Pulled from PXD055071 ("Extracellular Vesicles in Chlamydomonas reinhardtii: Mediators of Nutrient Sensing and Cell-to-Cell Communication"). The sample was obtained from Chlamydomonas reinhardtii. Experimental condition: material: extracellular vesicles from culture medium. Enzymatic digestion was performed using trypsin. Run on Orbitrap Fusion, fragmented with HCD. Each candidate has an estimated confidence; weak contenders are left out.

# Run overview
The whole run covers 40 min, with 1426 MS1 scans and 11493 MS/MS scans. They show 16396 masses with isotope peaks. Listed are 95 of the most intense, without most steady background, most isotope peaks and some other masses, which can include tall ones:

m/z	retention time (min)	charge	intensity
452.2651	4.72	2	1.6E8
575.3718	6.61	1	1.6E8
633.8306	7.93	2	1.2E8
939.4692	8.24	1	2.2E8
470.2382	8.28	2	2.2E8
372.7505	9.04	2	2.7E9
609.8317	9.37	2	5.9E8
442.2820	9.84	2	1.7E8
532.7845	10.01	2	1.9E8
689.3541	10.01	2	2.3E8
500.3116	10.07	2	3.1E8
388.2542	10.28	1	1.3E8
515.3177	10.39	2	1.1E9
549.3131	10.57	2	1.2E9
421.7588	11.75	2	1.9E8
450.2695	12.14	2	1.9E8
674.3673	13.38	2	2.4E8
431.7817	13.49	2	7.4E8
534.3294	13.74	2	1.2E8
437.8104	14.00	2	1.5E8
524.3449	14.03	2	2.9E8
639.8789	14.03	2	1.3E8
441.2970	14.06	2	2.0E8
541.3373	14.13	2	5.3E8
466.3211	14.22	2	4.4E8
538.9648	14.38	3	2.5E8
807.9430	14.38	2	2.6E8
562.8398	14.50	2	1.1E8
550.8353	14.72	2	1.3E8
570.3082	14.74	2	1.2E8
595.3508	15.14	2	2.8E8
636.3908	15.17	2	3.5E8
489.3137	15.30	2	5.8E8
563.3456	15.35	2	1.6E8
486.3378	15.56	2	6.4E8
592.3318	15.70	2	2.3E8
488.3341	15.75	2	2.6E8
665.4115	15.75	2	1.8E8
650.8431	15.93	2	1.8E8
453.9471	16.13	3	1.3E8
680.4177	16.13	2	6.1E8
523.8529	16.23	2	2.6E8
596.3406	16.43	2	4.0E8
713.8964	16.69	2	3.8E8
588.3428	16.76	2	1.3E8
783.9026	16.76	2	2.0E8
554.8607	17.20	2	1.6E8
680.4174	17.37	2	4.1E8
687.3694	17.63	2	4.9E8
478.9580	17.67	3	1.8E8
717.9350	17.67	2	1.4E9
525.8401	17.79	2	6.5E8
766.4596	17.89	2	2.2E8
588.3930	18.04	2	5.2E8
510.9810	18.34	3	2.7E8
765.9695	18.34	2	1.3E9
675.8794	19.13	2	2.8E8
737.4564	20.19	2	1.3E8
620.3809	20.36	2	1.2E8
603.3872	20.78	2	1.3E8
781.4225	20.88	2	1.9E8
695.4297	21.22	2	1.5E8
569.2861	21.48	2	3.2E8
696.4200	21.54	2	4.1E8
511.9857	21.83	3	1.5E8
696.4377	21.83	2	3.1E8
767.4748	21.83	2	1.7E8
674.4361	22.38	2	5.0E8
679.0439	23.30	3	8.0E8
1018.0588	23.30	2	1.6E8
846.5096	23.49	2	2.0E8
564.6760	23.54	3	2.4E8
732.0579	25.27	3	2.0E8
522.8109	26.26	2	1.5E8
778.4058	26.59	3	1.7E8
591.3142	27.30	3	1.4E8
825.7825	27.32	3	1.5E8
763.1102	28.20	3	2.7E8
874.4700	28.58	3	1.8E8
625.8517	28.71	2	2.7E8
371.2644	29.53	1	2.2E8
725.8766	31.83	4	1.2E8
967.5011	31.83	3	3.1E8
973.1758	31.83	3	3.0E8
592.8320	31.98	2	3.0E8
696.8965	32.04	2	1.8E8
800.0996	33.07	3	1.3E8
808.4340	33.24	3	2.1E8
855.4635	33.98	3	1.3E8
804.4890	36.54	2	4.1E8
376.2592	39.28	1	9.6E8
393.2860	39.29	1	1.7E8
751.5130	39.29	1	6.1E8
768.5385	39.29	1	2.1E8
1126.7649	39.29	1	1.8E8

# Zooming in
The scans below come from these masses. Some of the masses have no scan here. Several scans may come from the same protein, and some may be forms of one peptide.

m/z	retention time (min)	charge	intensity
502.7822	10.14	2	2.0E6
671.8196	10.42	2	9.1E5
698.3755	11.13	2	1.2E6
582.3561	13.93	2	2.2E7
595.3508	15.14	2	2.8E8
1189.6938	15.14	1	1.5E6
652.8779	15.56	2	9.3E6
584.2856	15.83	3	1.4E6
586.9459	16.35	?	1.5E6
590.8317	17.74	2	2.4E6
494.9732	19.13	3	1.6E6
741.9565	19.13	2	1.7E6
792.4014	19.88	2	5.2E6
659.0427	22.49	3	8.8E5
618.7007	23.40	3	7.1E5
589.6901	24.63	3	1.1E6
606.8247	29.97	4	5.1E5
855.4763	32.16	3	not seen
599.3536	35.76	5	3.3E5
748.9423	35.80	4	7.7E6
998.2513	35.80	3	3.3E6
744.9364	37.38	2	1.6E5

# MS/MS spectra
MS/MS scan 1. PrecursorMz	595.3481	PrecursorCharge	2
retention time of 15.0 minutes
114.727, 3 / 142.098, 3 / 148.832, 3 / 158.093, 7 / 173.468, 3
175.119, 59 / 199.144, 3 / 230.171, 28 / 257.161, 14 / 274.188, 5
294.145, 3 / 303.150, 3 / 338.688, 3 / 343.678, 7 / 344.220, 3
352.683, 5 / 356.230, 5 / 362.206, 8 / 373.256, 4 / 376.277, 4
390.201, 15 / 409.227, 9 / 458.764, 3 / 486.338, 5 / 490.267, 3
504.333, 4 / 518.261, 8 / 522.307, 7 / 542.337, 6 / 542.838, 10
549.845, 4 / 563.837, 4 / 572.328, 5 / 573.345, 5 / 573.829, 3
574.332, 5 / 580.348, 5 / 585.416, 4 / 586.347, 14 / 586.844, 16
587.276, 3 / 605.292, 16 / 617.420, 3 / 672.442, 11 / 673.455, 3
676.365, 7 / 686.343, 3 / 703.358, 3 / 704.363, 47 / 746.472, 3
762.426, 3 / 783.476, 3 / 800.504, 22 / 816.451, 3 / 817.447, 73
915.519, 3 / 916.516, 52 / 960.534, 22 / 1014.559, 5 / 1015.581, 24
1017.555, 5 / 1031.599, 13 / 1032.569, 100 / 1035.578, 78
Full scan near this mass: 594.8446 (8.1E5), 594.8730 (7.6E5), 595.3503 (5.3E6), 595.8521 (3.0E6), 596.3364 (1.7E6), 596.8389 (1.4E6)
Candidate peptides:
#1 [TMT6plex]-C[Carbamidomethyl]QSVLVVR (98%)
Fragment matches: {"158.09": "y1-NH3+", "175.12": "y1+", "199.14": "int VV", "230.17": "cleaved tag", "257.16": "y2-NH3+", "274.19": "y2+", "356.23": "y3-NH3+", "362.21": "a1+", "373.26": "y3+", "390.20": "b1+", "486.34": "y4+", "490.27": "a2+", "518.26": "b2+", "585.42": "y5+", "586.35": "p-H2O++", "586.84": "p-NH3++", "587.28": "b3-H2O+", "605.29": "b3+", "672.44": "y6+", "676.37": "a4+", "686.34": "b4-H2O+", "704.36": "b4+", "783.48": "y7-NH3+", "800.50": "y7+", "817.45": "b5+", "916.52": "b6+", "1015.58": "b7+"}

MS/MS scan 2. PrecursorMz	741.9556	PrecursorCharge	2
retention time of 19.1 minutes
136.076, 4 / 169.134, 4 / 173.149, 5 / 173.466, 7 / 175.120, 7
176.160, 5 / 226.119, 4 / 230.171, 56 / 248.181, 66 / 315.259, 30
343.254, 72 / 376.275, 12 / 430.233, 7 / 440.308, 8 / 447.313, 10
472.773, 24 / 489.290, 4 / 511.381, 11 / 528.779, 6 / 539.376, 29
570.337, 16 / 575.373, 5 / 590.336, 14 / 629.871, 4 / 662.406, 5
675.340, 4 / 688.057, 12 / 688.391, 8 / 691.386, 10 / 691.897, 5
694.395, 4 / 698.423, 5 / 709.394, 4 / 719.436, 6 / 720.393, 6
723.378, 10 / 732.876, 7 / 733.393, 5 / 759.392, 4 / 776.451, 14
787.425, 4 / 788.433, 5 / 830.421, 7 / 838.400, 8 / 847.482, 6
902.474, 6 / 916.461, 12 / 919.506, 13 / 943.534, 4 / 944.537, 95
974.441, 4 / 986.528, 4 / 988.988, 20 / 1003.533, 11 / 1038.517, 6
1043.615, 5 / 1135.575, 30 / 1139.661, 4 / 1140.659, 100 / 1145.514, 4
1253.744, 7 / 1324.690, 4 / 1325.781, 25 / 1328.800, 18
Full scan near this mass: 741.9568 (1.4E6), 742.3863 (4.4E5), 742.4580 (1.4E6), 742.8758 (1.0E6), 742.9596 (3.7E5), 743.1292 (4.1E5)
Candidate peptides:
#1 [TMT6plex]-LPVPAGGSQAK[TMT6plex] (99%)
Fragment matches: {"226.12": "int PAG", "230.17": "cleaved tag", "315.26": "a1+", "343.25": "b1+", "376.28": "y1+", "440.31": "b2+", "447.31": "y2+", "472.77": "y8++", "511.38": "a3+", "539.38": "b3+", "575.37": "y3+", "662.41": "y4+", "776.45": "y6+", "847.48": "y7+", "944.54": "y8+", "1043.62": "y9+", "1140.66": "y10+"}

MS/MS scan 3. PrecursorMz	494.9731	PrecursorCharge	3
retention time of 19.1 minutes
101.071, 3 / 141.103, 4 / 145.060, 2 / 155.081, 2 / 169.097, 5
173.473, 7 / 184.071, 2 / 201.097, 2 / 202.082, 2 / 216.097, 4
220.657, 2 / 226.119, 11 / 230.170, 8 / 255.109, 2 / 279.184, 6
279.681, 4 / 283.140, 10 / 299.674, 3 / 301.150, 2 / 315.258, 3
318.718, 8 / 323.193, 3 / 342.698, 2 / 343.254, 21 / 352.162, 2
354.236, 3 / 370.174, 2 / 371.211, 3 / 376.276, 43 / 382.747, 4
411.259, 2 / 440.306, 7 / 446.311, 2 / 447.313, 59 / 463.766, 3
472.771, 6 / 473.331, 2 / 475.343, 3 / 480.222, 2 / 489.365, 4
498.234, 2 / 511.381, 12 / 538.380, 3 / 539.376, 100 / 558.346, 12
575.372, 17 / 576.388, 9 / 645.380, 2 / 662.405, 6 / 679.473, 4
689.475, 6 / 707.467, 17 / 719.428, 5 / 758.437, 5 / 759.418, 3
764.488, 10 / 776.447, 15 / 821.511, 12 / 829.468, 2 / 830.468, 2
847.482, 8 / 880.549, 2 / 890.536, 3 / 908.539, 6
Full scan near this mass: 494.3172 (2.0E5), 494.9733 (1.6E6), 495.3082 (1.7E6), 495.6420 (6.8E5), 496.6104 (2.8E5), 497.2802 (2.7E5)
The same neutral mass as scan 2, at another charge and at about the same time. Recurring here: that scan's b3+, y1+, y2+, y3+, y4+, y6+, y7+ and y8++.
Candidate peptides:
#1 [TMT6plex]-LPVPAGGSQAK[TMT6plex] (99%)
Fragment matches: {"101.07": "imm(Q)", "141.10": "int PA-CO", "145.06": "int GS", "169.10": "int PA", "184.07": "int GGS-H2O", "202.08": "int GGS", "216.10": "int SQ", "226.12": "int PAG", "230.17": "cleaved tag", "283.14": "int PAGG", "315.26": "a1+", "323.19": "y4-NH3++", "343.25": "b1+", "370.17": "int PAGGS", "376.28": "y1+", "440.31": "b2+", "447.31": "y2+", "463.77": "y8-H2O++", "472.77": "y8++", "498.23": "int PAGGSQ", "511.38": "a3+", "539.38": "b3+", "558.35": "y3-NH3+", "575.37": "y3+", "645.38": "y4-NH3+", "662.41": "y4+", "679.47": "a5+", "707.47": "b5+", "719.43": "y5+", "758.44": "y6-H2O+", "759.42": "y6-NH3+", "764.49": "b6+", "776.45": "y6+", "821.51": "b7+", "829.47": "y7-H2O+", "830.47": "y7-H2O+ isotope", "847.48": "y7+", "880.55": "a8+", "890.54": "b8-H2O+", "908.54": "b8+"}

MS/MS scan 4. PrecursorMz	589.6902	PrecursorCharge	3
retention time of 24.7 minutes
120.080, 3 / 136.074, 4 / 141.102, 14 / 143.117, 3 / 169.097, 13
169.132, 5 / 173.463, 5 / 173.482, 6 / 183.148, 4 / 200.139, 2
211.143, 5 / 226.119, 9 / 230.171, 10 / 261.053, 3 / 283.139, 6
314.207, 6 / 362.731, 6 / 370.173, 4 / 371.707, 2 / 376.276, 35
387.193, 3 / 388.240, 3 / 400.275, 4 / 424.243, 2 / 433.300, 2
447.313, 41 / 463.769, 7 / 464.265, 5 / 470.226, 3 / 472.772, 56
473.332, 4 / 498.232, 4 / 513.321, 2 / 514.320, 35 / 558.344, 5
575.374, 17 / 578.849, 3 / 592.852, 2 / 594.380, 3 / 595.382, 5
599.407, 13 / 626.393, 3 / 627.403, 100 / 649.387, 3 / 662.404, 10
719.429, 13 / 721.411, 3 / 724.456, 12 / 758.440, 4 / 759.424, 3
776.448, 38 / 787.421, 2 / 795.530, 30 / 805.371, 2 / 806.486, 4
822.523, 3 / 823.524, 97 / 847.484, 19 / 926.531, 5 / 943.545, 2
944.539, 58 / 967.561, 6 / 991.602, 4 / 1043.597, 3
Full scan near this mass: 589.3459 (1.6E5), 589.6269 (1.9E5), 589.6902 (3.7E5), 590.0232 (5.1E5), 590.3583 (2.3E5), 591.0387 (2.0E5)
Against scan 3, the neutral mass is about 284.15 Da heavier. Recurring here: scan 3's y1+, y2+, y3+, y4+, y5+, y6+, y7+ and y8++. Shifted by that mass: scan 3's b1+ to 627.40 (b4+ here), b2+ to 724.46 (b5+ here), b3+ to 823.52 (b6+ here).
Candidate peptides:
#1 [TMT6plex]-GINLPVPAGGSQAK[TMT6plex] (99%)
Fragment matches: {"141.10": "int PA-CO", "169.10": "int PA", "183.15": "int LP-CO", "211.14": "int LP", "226.12": "int PAG", "230.17": "cleaved tag", "283.14": "int PAGG", "370.17": "int PAGGS", "376.28": "y1+", "400.28": "b2+", "424.24": "y7++", "447.31": "y2+", "463.77": "y8-H2O++", "472.77": "y8++", "498.23": "int PAGGSQ", "514.32": "b3+", "558.34": "y3-NH3+", "575.37": "y3+", "599.41": "a4+", "627.40": "b4+", "662.40": "y4+", "719.43": "y5+", "724.46": "b5+", "758.44": "y6-H2O+", "759.42": "y6-NH3+", "776.45": "y6+", "795.53": "a6+", "823.52": "b6+", "847.48": "y7+", "926.53": "y8-H2O+", "944.54": "y8+", "1043.60": "y9+"}

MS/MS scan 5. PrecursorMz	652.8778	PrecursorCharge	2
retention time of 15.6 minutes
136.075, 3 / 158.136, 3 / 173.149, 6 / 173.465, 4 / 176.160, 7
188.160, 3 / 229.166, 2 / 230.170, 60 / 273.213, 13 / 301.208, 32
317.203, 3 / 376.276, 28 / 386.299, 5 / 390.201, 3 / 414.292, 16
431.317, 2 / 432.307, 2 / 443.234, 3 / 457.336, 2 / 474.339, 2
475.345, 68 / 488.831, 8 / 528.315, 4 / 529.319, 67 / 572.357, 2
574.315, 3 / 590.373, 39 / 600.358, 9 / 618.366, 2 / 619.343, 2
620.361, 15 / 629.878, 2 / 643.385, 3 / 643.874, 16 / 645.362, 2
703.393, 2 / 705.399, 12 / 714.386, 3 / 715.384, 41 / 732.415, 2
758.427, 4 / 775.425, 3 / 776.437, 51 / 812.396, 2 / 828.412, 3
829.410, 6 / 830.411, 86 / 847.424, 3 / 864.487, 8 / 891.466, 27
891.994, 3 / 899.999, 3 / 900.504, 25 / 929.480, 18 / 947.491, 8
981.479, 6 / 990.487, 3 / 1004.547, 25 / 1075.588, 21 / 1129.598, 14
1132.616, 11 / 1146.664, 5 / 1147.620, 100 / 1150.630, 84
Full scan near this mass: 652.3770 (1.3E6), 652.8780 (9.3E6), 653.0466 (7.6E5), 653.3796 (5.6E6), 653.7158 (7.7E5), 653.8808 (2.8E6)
Candidate peptides:
#1 [TMT6plex]-ALDADDVK[TMT6plex] (98%)
Fragment matches: {"230.17": "cleaved tag", "273.21": "a1+", "301.21": "b1+", "376.28": "y1+", "386.30": "a2+", "414.29": "b2+", "457.34": "y2-H2O+", "475.35": "y2+", "529.32": "b3+", "572.36": "y3-H2O+", "590.37": "y3+", "600.36": "b4+", "643.87": "p-H2O++", "705.40": "y4+", "715.38": "b5+", "758.43": "y5-H2O+", "776.44": "y5+", "812.40": "b6-H2O+", "830.41": "b6+", "891.47": "y6+", "929.48": "b7+", "1004.55": "y7+"}

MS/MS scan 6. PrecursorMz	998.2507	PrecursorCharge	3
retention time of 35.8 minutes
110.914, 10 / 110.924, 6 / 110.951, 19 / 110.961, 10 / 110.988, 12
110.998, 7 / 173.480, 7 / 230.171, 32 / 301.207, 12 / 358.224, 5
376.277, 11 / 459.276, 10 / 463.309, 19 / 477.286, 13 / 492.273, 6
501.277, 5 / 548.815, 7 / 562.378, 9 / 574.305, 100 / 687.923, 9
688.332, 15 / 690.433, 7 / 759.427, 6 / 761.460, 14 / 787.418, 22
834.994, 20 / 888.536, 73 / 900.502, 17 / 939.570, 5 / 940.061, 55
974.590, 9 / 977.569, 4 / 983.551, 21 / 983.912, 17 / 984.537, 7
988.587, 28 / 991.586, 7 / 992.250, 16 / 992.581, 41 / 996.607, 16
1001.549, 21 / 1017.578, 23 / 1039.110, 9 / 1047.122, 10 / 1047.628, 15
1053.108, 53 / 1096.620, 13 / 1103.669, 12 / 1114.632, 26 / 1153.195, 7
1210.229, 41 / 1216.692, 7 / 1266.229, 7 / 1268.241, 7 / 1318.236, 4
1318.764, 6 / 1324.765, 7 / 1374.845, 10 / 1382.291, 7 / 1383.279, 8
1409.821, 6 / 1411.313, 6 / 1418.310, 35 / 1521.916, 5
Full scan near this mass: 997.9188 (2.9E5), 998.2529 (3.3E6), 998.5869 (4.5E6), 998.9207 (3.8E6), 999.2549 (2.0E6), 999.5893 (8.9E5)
Candidate peptides:
#1 [TMT6plex]-AGTN[Deamidated]NVLTLPIFFK[TMT6plex]EPTQVSK[TMT6plex] (98%)
Fragment matches: {"230.17": "cleaved tag", "301.21": "b1+", "358.22": "b2+", "376.28": "y1+", "459.28": "b3+", "463.31": "y2+", "562.38": "y3+", "574.31": "b4+", "687.92": "y8++", "690.43": "y4+", "759.43": "a6+", "761.46": "y9++", "787.42": "b6+", "834.99": "y10++", "888.54": "y6+", "900.50": "b7+", "940.06": "y12++", "983.55": "b8-H2O+", "984.54": "b8-NH3+", "988.59": "b14++", "991.59": "int PIFFK[TMT6plex]E", "992.25": "p-H2O+++", "992.58": "p-NH3+++", "996.61": "y13++", "1001.55": "b8+", "1017.58": "y7+", "1047.12": "y14++", "1047.63": "y14++ isotope", "1053.11": "b15++", "1096.62": "b9-H2O+", "1103.67": "y15++", "1114.63": "b9+", "1153.20": "y16++", "1210.23": "y17++", "1324.77": "b11+", "1374.85": "y8+", "1521.92": "y9+"}

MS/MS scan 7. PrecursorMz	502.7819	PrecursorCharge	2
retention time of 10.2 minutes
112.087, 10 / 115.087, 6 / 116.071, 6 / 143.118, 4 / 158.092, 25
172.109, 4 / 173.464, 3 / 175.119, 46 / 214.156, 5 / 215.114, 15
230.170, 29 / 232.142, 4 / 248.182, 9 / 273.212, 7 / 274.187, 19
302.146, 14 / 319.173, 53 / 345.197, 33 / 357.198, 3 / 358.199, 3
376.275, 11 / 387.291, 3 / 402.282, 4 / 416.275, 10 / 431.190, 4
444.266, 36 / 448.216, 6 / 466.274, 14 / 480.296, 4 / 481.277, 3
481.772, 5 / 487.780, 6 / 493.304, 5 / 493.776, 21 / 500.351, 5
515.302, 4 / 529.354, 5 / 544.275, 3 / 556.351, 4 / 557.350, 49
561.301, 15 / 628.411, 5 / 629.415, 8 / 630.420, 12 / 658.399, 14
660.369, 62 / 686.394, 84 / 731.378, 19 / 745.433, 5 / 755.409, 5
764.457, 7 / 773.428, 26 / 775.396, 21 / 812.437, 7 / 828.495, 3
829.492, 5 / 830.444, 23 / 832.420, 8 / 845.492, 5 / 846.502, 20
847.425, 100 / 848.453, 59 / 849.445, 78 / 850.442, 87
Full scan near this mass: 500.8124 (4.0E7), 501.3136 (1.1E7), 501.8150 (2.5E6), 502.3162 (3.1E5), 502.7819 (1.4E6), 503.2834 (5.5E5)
Candidate peptides:
#1 [TMT6plex]-DVLESGR (95%)
Fragment matches: {"112.09": "imm(R-NH3)", "158.09": "y1-NH3+", "175.12": "y1+", "215.11": "y2-NH3+", "230.17": "cleaved tag", "232.14": "y2+", "302.15": "y3-NH3+", "319.17": "y3+", "345.20": "b1+", "416.28": "a2+", "431.19": "y4-NH3+", "444.27": "b2+", "448.22": "y4+", "493.78": "p-H2O++", "529.35": "a3+", "544.28": "y5-NH3+", "557.35": "b3+", "561.30": "y5+", "658.40": "a4+", "660.37": "y6+", "686.39": "b4+", "745.43": "a5+", "755.41": "b5-H2O+", "773.43": "b5+", "812.44": "b6-H2O+", "830.44": "b6+"}

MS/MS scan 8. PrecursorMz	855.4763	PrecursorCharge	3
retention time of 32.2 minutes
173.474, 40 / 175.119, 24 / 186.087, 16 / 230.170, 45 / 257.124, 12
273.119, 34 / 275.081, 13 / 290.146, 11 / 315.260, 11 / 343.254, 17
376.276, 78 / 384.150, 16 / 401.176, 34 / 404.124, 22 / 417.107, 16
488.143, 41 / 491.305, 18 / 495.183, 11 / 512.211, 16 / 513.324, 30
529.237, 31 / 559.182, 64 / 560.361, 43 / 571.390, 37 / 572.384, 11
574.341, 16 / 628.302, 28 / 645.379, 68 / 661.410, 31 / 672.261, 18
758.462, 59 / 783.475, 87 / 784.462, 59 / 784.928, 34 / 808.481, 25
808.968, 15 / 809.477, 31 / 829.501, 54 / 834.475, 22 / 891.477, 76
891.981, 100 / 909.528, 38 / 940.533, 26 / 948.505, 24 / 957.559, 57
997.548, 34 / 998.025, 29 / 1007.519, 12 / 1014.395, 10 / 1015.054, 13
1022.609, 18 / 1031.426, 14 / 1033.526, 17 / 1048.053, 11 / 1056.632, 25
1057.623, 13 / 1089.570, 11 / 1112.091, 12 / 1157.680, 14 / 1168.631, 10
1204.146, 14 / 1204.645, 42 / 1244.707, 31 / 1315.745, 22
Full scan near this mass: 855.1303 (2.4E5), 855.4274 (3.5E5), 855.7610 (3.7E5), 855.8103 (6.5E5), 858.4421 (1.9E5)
Candidate peptides:
#1 [TMT6plex]-IQGAYADK[TMT6plex]FDVDPDAILVR (55%)
#2 something else (45%)
Fragment matches: {"175.12": "y1+", "230.17": "cleaved tag", "315.26": "a1+", "343.25": "b1+", "571.39": "y5+", "783.48": "y7+", "808.97": "y12++", "891.48": "b12++", "891.98": "b12++ isotope", "948.51": "b7+", "997.55": "y9+", "1089.57": "b16++"}

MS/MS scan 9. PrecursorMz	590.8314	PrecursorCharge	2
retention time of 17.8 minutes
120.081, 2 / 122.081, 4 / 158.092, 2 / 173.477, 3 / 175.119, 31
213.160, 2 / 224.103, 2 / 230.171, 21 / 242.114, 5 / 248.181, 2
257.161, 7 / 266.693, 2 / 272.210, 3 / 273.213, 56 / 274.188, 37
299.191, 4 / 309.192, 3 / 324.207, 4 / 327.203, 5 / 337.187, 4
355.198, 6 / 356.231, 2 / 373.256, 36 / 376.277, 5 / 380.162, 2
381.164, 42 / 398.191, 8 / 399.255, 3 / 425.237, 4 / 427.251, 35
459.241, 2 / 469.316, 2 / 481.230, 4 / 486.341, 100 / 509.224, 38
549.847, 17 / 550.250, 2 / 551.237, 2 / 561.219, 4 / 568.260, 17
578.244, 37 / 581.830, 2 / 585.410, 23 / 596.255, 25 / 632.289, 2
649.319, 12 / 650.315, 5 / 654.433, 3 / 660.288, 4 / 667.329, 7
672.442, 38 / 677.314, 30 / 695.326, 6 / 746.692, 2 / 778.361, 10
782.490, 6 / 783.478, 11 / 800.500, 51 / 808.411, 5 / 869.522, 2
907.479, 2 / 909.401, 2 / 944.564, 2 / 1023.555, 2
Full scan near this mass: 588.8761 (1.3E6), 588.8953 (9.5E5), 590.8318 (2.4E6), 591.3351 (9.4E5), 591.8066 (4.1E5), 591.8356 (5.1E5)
Against scan 1, this peptide measures about 9.03 Da lighter. The peaks in common include scan 1's y1+, y2+, y3+, y4+, y5+, y6+ and y7+. Moved by the same mass: that scan's b1+ to 381.16, b2+ to 509.22, b3+ to 596.26, b4+ to 695.33, b5+ to 808.41.
Candidate peptides:
#1 [TMT6plex]-C[Trioxidation]QSVLVVR (90%)
Fragment matches: {"158.09": "y1-NH3+", "175.12": "y1+", "213.16": "int VL", "230.17": "cleaved tag", "257.16": "y2-NH3+", "274.19": "y2+", "356.23": "y3-NH3+", "373.26": "y3+", "381.16": "b1+", "469.32": "y4-NH3+", "481.23": "a2+", "486.34": "y4+", "509.22": "b2+", "568.26": "a3+", "578.24": "b3-H2O+", "581.83": "p-H2O++", "585.41": "y5+", "596.26": "b3+", "654.43": "y6-H2O+", "667.33": "a4+", "672.44": "y6+", "677.31": "b4-H2O+", "695.33": "b4+", "782.49": "y7-H2O+", "783.48": "y7-NH3+", "800.50": "y7+", "808.41": "b5+", "907.48": "b6+"}

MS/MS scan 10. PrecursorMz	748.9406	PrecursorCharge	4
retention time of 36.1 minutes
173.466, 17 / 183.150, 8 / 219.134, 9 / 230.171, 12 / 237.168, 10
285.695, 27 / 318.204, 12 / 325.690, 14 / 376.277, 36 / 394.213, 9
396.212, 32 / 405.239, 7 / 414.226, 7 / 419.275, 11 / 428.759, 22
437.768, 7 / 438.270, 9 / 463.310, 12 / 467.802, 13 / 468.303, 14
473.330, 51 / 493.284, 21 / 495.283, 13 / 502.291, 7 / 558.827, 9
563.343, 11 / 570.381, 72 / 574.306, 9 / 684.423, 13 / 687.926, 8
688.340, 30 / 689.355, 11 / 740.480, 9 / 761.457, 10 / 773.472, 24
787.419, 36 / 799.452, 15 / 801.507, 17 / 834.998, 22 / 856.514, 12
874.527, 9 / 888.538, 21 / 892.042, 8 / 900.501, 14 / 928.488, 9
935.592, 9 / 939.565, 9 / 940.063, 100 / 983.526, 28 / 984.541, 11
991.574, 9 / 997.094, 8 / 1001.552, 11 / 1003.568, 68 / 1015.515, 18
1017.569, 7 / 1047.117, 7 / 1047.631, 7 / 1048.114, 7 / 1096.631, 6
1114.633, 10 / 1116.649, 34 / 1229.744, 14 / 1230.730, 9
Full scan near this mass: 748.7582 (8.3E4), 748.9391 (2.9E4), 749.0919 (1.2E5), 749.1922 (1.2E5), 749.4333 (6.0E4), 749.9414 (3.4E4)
The same neutral mass as scan 6, at another charge and at about the same time. The peaks in common include that scan's y2+, y6+, y7+, y8++, y9++, y10++, y12++ and y14++.
Candidate peptides:
#1 [TMT6plex]-AGTN[Deamidated]NVLTLPIFFK[TMT6plex]EPTQVSK[TMT6plex] (90%)
Fragment matches: {"230.17": "cleaved tag", "376.28": "y1+", "463.31": "y2+", "574.31": "b4+", "687.93": "y8++", "761.46": "y9++", "773.47": "y5-H2O+", "787.42": "b6+", "835.00": "y10++", "888.54": "y6+", "900.50": "b7+", "940.06": "y12++", "1001.55": "b8+", "1017.57": "y7+", "1047.12": "y14++", "1096.63": "b9-H2O+", "1114.63": "b9+"}

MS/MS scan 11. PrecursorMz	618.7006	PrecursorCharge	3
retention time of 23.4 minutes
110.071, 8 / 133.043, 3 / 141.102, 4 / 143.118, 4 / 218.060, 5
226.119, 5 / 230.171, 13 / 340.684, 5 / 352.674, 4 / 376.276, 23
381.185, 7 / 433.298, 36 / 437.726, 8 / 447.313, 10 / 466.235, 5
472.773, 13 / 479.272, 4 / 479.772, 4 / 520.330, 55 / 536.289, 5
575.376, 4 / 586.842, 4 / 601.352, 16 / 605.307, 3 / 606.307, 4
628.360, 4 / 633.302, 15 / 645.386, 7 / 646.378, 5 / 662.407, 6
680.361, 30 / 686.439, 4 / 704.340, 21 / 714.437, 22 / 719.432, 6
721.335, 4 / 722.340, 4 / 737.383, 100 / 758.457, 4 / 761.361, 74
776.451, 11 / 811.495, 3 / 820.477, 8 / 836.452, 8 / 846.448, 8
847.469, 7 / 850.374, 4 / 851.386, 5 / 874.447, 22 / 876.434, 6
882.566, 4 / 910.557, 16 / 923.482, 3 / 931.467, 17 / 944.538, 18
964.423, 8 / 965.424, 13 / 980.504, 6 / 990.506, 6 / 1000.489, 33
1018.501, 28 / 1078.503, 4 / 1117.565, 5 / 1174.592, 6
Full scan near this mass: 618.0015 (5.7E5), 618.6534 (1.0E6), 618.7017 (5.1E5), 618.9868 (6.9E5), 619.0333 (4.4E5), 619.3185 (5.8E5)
Against scan 4, this peptide measures about 87.03 Da heavier. Shared peaks include that scan's y1+, y2+, y3+, y4+, y5+, y6+, y8+ and y8++. Moved by the same mass: that scan's b3+ to 601.35 (b4+ here), b4+ to 714.44 (b5+ here), b5+ to 811.50 (b6+ here), b6+ to 910.56 (b7+ here).
Candidate peptides:
#1 [TMT6plex]-SGINLPVPAGGSQAK[TMT6plex] (99%)
Fragment matches: {"226.12": "int PAG", "230.17": "cleaved tag", "376.28": "y1+", "447.31": "y2+", "472.77": "y8++", "575.38": "y3+", "601.35": "b4+", "645.39": "y4-NH3+", "662.41": "y4+", "686.44": "a5+", "714.44": "b5+", "719.43": "y5+", "776.45": "y6+", "811.50": "b6+", "882.57": "a7+", "910.56": "b7+", "944.54": "y8+"}

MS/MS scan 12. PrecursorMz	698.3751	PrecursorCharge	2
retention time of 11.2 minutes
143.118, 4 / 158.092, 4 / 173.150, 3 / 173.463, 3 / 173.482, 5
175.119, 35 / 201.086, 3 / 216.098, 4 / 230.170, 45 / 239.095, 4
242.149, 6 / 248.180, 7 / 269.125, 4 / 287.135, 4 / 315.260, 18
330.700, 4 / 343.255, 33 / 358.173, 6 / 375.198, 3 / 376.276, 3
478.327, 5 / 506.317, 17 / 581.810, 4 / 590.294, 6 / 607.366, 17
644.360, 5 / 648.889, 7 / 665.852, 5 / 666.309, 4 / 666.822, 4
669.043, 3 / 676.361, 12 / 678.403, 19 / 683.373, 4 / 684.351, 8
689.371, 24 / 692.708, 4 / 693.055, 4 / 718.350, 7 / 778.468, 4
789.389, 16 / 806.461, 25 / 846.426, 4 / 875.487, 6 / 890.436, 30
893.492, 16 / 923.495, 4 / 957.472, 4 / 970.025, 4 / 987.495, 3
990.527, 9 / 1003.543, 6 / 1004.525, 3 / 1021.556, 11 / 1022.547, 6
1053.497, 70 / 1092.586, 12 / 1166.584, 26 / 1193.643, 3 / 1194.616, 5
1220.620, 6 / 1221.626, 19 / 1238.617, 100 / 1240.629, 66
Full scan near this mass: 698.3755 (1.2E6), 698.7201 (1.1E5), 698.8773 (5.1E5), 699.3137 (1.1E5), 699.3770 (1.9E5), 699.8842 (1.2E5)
Candidate peptides:
#1 [TMT6plex]-LYTAQSQAER (99%)
Fragment matches: {"158.09": "y1-NH3+", "175.12": "y1+", "201.09": "int AE", "216.10": "int QS", "230.17": "cleaved tag", "287.14": "y2-NH3+", "315.26": "a1+", "343.26": "b1+", "358.17": "y3-NH3+", "375.20": "y3+", "478.33": "a2+", "506.32": "b2+", "590.29": "y5+", "607.37": "b3+", "678.40": "b4+", "689.37": "p-H2O++", "718.35": "y6+", "778.47": "a5+", "789.39": "y7+", "806.46": "b5+", "875.49": "b6-H2O+", "890.44": "y8+", "893.49": "b6+", "1003.54": "b7-H2O+", "1004.53": "b7-NH3+", "1021.56": "b7+", "1053.50": "y9+", "1092.59": "b8+", "1193.64": "a9+", "1221.63": "b9+"}

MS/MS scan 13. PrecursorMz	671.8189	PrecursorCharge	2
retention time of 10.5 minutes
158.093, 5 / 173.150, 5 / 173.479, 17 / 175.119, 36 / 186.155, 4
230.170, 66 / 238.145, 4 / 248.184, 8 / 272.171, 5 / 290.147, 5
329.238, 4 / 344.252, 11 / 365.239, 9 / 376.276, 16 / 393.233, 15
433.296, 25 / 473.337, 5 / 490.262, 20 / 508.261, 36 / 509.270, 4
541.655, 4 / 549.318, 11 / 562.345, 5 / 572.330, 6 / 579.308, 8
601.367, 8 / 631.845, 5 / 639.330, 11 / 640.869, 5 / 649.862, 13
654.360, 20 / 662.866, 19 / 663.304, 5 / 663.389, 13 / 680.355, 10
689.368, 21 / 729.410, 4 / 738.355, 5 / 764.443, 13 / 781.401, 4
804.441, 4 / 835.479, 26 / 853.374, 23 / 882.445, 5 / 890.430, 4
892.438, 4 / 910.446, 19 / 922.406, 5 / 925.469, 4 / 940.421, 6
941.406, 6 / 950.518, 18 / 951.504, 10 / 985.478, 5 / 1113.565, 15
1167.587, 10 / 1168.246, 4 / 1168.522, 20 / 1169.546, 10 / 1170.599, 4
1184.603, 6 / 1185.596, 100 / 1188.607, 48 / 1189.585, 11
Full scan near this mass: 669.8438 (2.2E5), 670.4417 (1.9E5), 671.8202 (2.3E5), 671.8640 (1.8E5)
Candidate peptides:
#1 [TMT6plex]-YNC[Carbamidomethyl]ADSLDR (99%)
Fragment matches: {"158.09": "y1-NH3+", "175.12": "y1+", "230.17": "cleaved tag", "290.15": "y2+", "365.24": "a1+", "393.23": "b1+", "490.26": "y4+", "663.30": "p-NH3++", "738.36": "b4+", "853.37": "b5+", "922.41": "b6-H2O+", "940.42": "b6+", "1168.52": "b8+"}

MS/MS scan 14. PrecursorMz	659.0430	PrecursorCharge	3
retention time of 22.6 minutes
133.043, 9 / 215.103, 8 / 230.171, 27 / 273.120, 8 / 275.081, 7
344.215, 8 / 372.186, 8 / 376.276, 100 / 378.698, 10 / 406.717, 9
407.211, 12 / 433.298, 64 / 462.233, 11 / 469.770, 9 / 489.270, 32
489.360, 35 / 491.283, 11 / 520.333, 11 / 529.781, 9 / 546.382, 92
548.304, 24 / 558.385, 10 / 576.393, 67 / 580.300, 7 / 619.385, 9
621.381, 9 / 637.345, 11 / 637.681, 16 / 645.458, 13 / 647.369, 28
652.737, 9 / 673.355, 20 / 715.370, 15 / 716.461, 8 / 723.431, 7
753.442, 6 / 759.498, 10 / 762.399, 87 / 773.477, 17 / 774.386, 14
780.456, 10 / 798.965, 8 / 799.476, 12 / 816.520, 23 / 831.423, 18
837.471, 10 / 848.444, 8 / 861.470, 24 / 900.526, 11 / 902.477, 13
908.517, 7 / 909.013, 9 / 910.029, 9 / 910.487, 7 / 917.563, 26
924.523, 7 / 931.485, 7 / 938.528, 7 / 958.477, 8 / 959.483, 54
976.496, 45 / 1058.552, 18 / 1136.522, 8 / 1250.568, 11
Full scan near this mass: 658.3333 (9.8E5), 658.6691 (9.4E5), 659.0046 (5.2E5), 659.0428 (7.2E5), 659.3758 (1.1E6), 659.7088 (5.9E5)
Candidate peptides:
#1 [TMT6plex]-MGAPSTGQVTGNVLGK[TMT6plex] (99%)
Fragment matches: {"230.17": "cleaved tag", "273.12": "int TGN", "372.19": "int VTGN", "376.28": "y1+", "433.30": "y2+", "489.27": "b3+", "546.38": "y3+", "673.36": "b5+", "759.50": "y5+", "816.52": "y6+", "831.42": "b7+", "917.56": "y7+", "931.49": "a8+", "959.48": "b8+", "1058.55": "b9+"}

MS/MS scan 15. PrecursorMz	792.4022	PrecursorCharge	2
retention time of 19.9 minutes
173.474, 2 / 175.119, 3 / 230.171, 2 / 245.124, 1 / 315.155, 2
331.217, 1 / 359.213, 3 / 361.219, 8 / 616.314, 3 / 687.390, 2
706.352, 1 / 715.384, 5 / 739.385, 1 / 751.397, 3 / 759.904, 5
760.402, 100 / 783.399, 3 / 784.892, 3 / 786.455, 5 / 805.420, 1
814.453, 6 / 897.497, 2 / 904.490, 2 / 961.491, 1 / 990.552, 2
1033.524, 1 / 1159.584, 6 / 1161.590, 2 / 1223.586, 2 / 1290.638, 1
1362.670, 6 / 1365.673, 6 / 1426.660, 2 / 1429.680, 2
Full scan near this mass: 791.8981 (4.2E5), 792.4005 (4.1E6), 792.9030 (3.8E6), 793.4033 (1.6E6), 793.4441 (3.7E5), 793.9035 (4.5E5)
Candidate peptides:
#1 [TMT6plex]-EQEVVM[Oxidation]FDVSR (99%)
Fragment matches: {"175.12": "y1+", "230.17": "cleaved tag", "245.12": "y2-NH3+", "331.22": "a1+", "359.21": "b1+", "361.22": "y3+", "616.31": "b3+", "687.39": "a4+", "706.35": "y6-CH4SO+", "715.38": "b4+", "760.40": "p-CH4SO++", "783.40": "p-H2O++", "786.46": "a5+", "805.42": "y7-CH4SO+", "814.45": "b5+", "904.49": "y8-CH4SO+", "961.49": "b6+", "1159.58": "b8-CH4SO+", "1161.59": "y10-CH4SO+", "1223.59": "b8+"}

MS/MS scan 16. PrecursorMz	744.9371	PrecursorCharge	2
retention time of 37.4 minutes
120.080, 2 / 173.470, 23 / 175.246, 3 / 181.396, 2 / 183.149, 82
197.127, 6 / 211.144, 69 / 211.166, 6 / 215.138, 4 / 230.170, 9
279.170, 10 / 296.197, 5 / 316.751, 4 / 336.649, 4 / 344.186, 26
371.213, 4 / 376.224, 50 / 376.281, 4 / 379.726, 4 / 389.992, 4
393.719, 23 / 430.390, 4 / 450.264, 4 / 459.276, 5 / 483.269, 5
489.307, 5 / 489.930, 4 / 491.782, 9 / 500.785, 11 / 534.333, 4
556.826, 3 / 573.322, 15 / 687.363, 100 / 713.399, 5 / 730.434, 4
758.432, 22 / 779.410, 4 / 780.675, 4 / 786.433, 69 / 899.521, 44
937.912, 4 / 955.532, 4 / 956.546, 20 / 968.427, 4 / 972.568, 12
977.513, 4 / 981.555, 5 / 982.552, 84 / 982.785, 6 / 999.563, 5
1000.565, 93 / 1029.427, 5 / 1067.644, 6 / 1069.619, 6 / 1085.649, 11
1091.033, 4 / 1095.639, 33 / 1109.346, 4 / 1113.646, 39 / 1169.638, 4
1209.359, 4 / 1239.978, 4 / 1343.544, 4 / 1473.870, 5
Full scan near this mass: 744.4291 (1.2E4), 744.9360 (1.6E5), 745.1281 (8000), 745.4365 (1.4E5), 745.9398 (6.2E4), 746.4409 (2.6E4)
Candidate peptides:
#1 [TMT6plex]-AGTNNVLTLPIF (99%)
Fragment matches: {"120.08": "imm(F)", "183.15": "int LP-CO", "197.13": "int LT-H2O", "211.14": "int LP", "215.14": "int LT", "230.17": "cleaved tag", "279.17": "y2+", "376.22": "y3+", "459.28": "b3+", "489.31": "y4+", "573.32": "b4+", "687.36": "b5+", "758.43": "a6+", "786.43": "b6+", "899.52": "b7+", "972.57": "a8+", "982.55": "b8-H2O+", "1000.57": "b8+", "1085.65": "a9+", "1095.64": "b9-H2O+", "1113.65": "b9+"}

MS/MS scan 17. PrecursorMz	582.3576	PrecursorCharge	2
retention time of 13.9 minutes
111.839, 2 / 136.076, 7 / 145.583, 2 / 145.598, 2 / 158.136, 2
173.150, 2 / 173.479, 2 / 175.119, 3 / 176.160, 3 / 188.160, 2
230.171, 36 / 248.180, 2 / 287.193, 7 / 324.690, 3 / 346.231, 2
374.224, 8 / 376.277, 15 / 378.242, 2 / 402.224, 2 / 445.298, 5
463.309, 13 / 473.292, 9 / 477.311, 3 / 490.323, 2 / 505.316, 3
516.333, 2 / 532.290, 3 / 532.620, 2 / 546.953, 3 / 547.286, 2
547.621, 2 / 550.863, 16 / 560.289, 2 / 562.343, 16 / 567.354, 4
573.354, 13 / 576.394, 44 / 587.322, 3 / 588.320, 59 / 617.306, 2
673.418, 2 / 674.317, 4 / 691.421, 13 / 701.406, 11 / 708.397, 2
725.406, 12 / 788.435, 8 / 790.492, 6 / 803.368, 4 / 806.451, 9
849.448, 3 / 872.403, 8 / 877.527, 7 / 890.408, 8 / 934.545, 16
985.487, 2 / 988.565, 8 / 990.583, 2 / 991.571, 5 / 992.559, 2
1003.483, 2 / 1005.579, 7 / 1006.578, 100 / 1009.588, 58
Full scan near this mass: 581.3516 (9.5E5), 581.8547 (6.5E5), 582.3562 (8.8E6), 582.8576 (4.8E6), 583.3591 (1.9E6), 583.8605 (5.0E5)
Candidate peptides:
#1 [TMT6plex]-GSVDLSK[TMT6plex] (99%)
Fragment matches: {"230.17": "cleaved tag", "287.19": "b1+", "346.23": "a2+", "374.22": "b2+", "376.28": "y1+", "445.30": "a3+", "463.31": "y2+", "473.29": "b3+", "573.35": "p-H2O++", "576.39": "y3+", "588.32": "b4+", "691.42": "y4+", "701.41": "b5+", "788.44": "b6+", "790.49": "y5+", "877.53": "y6+"}

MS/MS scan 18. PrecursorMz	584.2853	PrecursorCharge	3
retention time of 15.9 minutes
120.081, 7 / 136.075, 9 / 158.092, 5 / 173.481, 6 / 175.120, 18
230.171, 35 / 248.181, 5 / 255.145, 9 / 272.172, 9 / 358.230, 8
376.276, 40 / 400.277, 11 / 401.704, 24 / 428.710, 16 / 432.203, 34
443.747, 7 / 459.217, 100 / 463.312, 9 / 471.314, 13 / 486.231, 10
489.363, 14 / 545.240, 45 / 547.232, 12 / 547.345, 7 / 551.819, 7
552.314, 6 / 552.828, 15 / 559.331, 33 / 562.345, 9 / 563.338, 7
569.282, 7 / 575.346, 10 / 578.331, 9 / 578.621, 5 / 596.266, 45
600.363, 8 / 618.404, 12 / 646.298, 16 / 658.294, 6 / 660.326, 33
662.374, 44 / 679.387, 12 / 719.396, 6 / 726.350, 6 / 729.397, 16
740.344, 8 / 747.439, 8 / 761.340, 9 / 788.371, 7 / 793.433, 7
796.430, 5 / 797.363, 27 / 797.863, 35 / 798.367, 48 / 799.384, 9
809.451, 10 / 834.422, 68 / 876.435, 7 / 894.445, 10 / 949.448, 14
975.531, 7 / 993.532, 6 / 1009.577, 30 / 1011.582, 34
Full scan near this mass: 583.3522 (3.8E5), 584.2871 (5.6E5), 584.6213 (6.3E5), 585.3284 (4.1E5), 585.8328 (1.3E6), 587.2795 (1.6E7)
Candidate peptides:
#1 [TMT6plex]-GIFDGDDRVDC[Carbamidomethyl]PR (99%)
Fragment matches: {"120.08": "imm(F)", "158.09": "y1-NH3+", "175.12": "y1+", "230.17": "cleaved tag", "255.15": "y2-NH3+", "272.17": "y2+", "400.28": "b2+", "401.70": "y6++", "432.20": "y3+", "459.22": "y7++", "486.23": "int DDRV", "545.24": "y9++", "547.23": "y4+", "547.35": "b3+", "646.30": "y5+", "660.33": "b10++", "662.37": "b4+", "719.40": "b5+", "740.34": "b11++", "834.42": "b6+", "949.45": "b7+"}

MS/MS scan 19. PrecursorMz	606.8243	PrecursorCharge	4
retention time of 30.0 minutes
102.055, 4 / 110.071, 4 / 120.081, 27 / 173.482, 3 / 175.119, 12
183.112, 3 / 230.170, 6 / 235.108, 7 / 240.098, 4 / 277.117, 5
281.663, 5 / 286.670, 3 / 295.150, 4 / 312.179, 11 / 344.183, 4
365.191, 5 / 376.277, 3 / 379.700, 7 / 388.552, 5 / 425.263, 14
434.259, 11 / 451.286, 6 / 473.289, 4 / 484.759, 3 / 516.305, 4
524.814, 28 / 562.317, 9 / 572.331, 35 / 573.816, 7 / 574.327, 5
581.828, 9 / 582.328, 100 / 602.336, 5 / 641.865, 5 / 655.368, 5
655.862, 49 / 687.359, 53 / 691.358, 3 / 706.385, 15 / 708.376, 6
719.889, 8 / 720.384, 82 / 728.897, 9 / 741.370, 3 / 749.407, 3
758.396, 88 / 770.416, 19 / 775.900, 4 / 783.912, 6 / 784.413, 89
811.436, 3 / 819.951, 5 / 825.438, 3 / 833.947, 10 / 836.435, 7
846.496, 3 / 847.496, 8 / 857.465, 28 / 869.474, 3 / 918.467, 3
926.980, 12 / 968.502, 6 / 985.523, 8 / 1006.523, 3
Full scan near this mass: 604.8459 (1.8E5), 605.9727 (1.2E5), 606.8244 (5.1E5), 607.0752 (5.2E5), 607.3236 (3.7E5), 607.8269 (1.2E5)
Candidate peptides:
#1 [TMT6plex]-GFQEK[TMT6plex]DFEQVADFIHR (99%)
Fragment matches: {"102.06": "imm(E)", "110.07": "imm(H)", "120.08": "imm(F)", "175.12": "y1+", "230.17": "cleaved tag", "277.12": "int FE", "286.67": "y4++", "295.15": "y2-NH3+", "312.18": "y2+", "344.18": "y5++", "379.70": "y6++", "425.26": "y3+", "434.26": "b2+", "473.29": "int K[TMT6plex]D", "516.31": "b5-NH3++", "524.81": "b5++", "562.32": "b3+", "572.33": "y4+", "573.82": "b6-NH3++", "582.33": "b6++", "602.34": "int EK[TMT6plex]D", "655.86": "b7++", "687.36": "y5+", "691.36": "b4+", "720.38": "b8++", "741.37": "y6-NH3+", "749.41": "int EK[TMT6plex]DF", "758.40": "y6+", "775.90": "b9-NH3++", "784.41": "b9++", "825.44": "b10-NH3++", "833.95": "b10++", "857.47": "y7+", "869.47": "b11++", "918.47": "b12-NH3++", "926.98": "b12++", "968.50": "y8-NH3+", "985.52": "y8+"}

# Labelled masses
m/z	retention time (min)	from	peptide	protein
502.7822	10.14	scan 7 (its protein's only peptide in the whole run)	[TMT6plex]-DVLESGR	Guanylate kinase 1 (A0A2K3DEF1) (rests on one peptide)
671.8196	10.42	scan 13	[TMT6plex]-YNC[Carbamidomethyl]ADSLDR	WW domain-containing protein (A0A2K3E5C9)
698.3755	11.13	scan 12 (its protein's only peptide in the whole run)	[TMT6plex]-LYTAQSQAER	Uncharacterized protein (A0A2K3CNH7) (rests on one peptide)
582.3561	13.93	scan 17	[TMT6plex]-GSVDLSK[TMT6plex]	Uncharacterized protein (A0A2K3DBL0)
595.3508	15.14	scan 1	[TMT6plex]-C[Carbamidomethyl]QSVLVVR	Uncharacterized protein (A0A2K3E2D1)
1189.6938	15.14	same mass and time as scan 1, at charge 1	[TMT6plex]-C[Carbamidomethyl]QSVLVVR	Uncharacterized protein (A0A2K3E2D1)
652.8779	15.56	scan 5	[TMT6plex]-ALDADDVK[TMT6plex]	Uncharacterized protein (A0A2K3DBL0)
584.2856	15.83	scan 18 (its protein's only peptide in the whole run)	[TMT6plex]-GIFDGDDRVDC[Carbamidomethyl]PR	Serine protease (A0A2K3DN45) (rests on one peptide)
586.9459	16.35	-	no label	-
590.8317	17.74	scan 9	[TMT6plex]-C[Trioxidation]QSVLVVR	Uncharacterized protein (A0A2K3E2D1)
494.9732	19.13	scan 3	[TMT6plex]-LPVPAGGSQAK[TMT6plex]	Uncharacterized protein (A0A2K3E2D1)
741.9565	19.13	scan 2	[TMT6plex]-LPVPAGGSQAK[TMT6plex]	Uncharacterized protein (A0A2K3E2D1)
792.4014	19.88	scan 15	[TMT6plex]-EQEVVM[Oxidation]FDVSR	Uncharacterized protein (A0A2K3DBL0)
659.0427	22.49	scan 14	[TMT6plex]-MGAPSTGQVTGNVLGK[TMT6plex]	Uncharacterized protein (A0A2K3E2D1)
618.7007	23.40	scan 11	[TMT6plex]-SGINLPVPAGGSQAK[TMT6plex]	Uncharacterized protein (A0A2K3E2D1)
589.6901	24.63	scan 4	[TMT6plex]-GINLPVPAGGSQAK[TMT6plex]	Uncharacterized protein (A0A2K3E2D1)
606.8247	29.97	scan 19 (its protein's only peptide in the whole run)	[TMT6plex]-GFQEK[TMT6plex]DFEQVADFIHR	Serine hydroxymethyltransferase (A8J4R9) (rests on one peptide)
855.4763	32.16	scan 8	[TMT6plex]-IQGAYADK[TMT6plex]FDVDPDAILVR (uncertain)	Uncharacterized protein (A0A2K3E2D1), if the peptide is right
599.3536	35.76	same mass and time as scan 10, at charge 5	[TMT6plex]-AGTN[Deamidated]NVLTLPIFFK[TMT6plex]EPTQVSK[TMT6plex]	Uncharacterized protein (A0A2K3E2D1)
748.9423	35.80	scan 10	[TMT6plex]-AGTN[Deamidated]NVLTLPIFFK[TMT6plex]EPTQVSK[TMT6plex]	Uncharacterized protein (A0A2K3E2D1)
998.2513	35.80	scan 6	[TMT6plex]-AGTN[Deamidated]NVLTLPIFFK[TMT6plex]EPTQVSK[TMT6plex]	Uncharacterized protein (A0A2K3E2D1)
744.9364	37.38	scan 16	[TMT6plex]-AGTNNVLTLPIF	Uncharacterized protein (A0A2K3E2D1)

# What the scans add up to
- Scans 1, 2, 3, 4, 6, 9, 10, 11, 14 and 16: 7 peptides of Uncharacterized protein (CHLRE_02g102050v5, A0A2K3E2D1). These scans cover residues 730-750, 770-785, 797-804 and 810-824 of its 883 residues. Scan 8 may belong here too.
- Scans 5, 15 and 17: 3 peptides of Uncharacterized protein (CHLRE_10g456600v5, A0A2K3DBL0). These scans cover residues 480-486, 1033-1043 and 1235-1242 of its 1380 residues.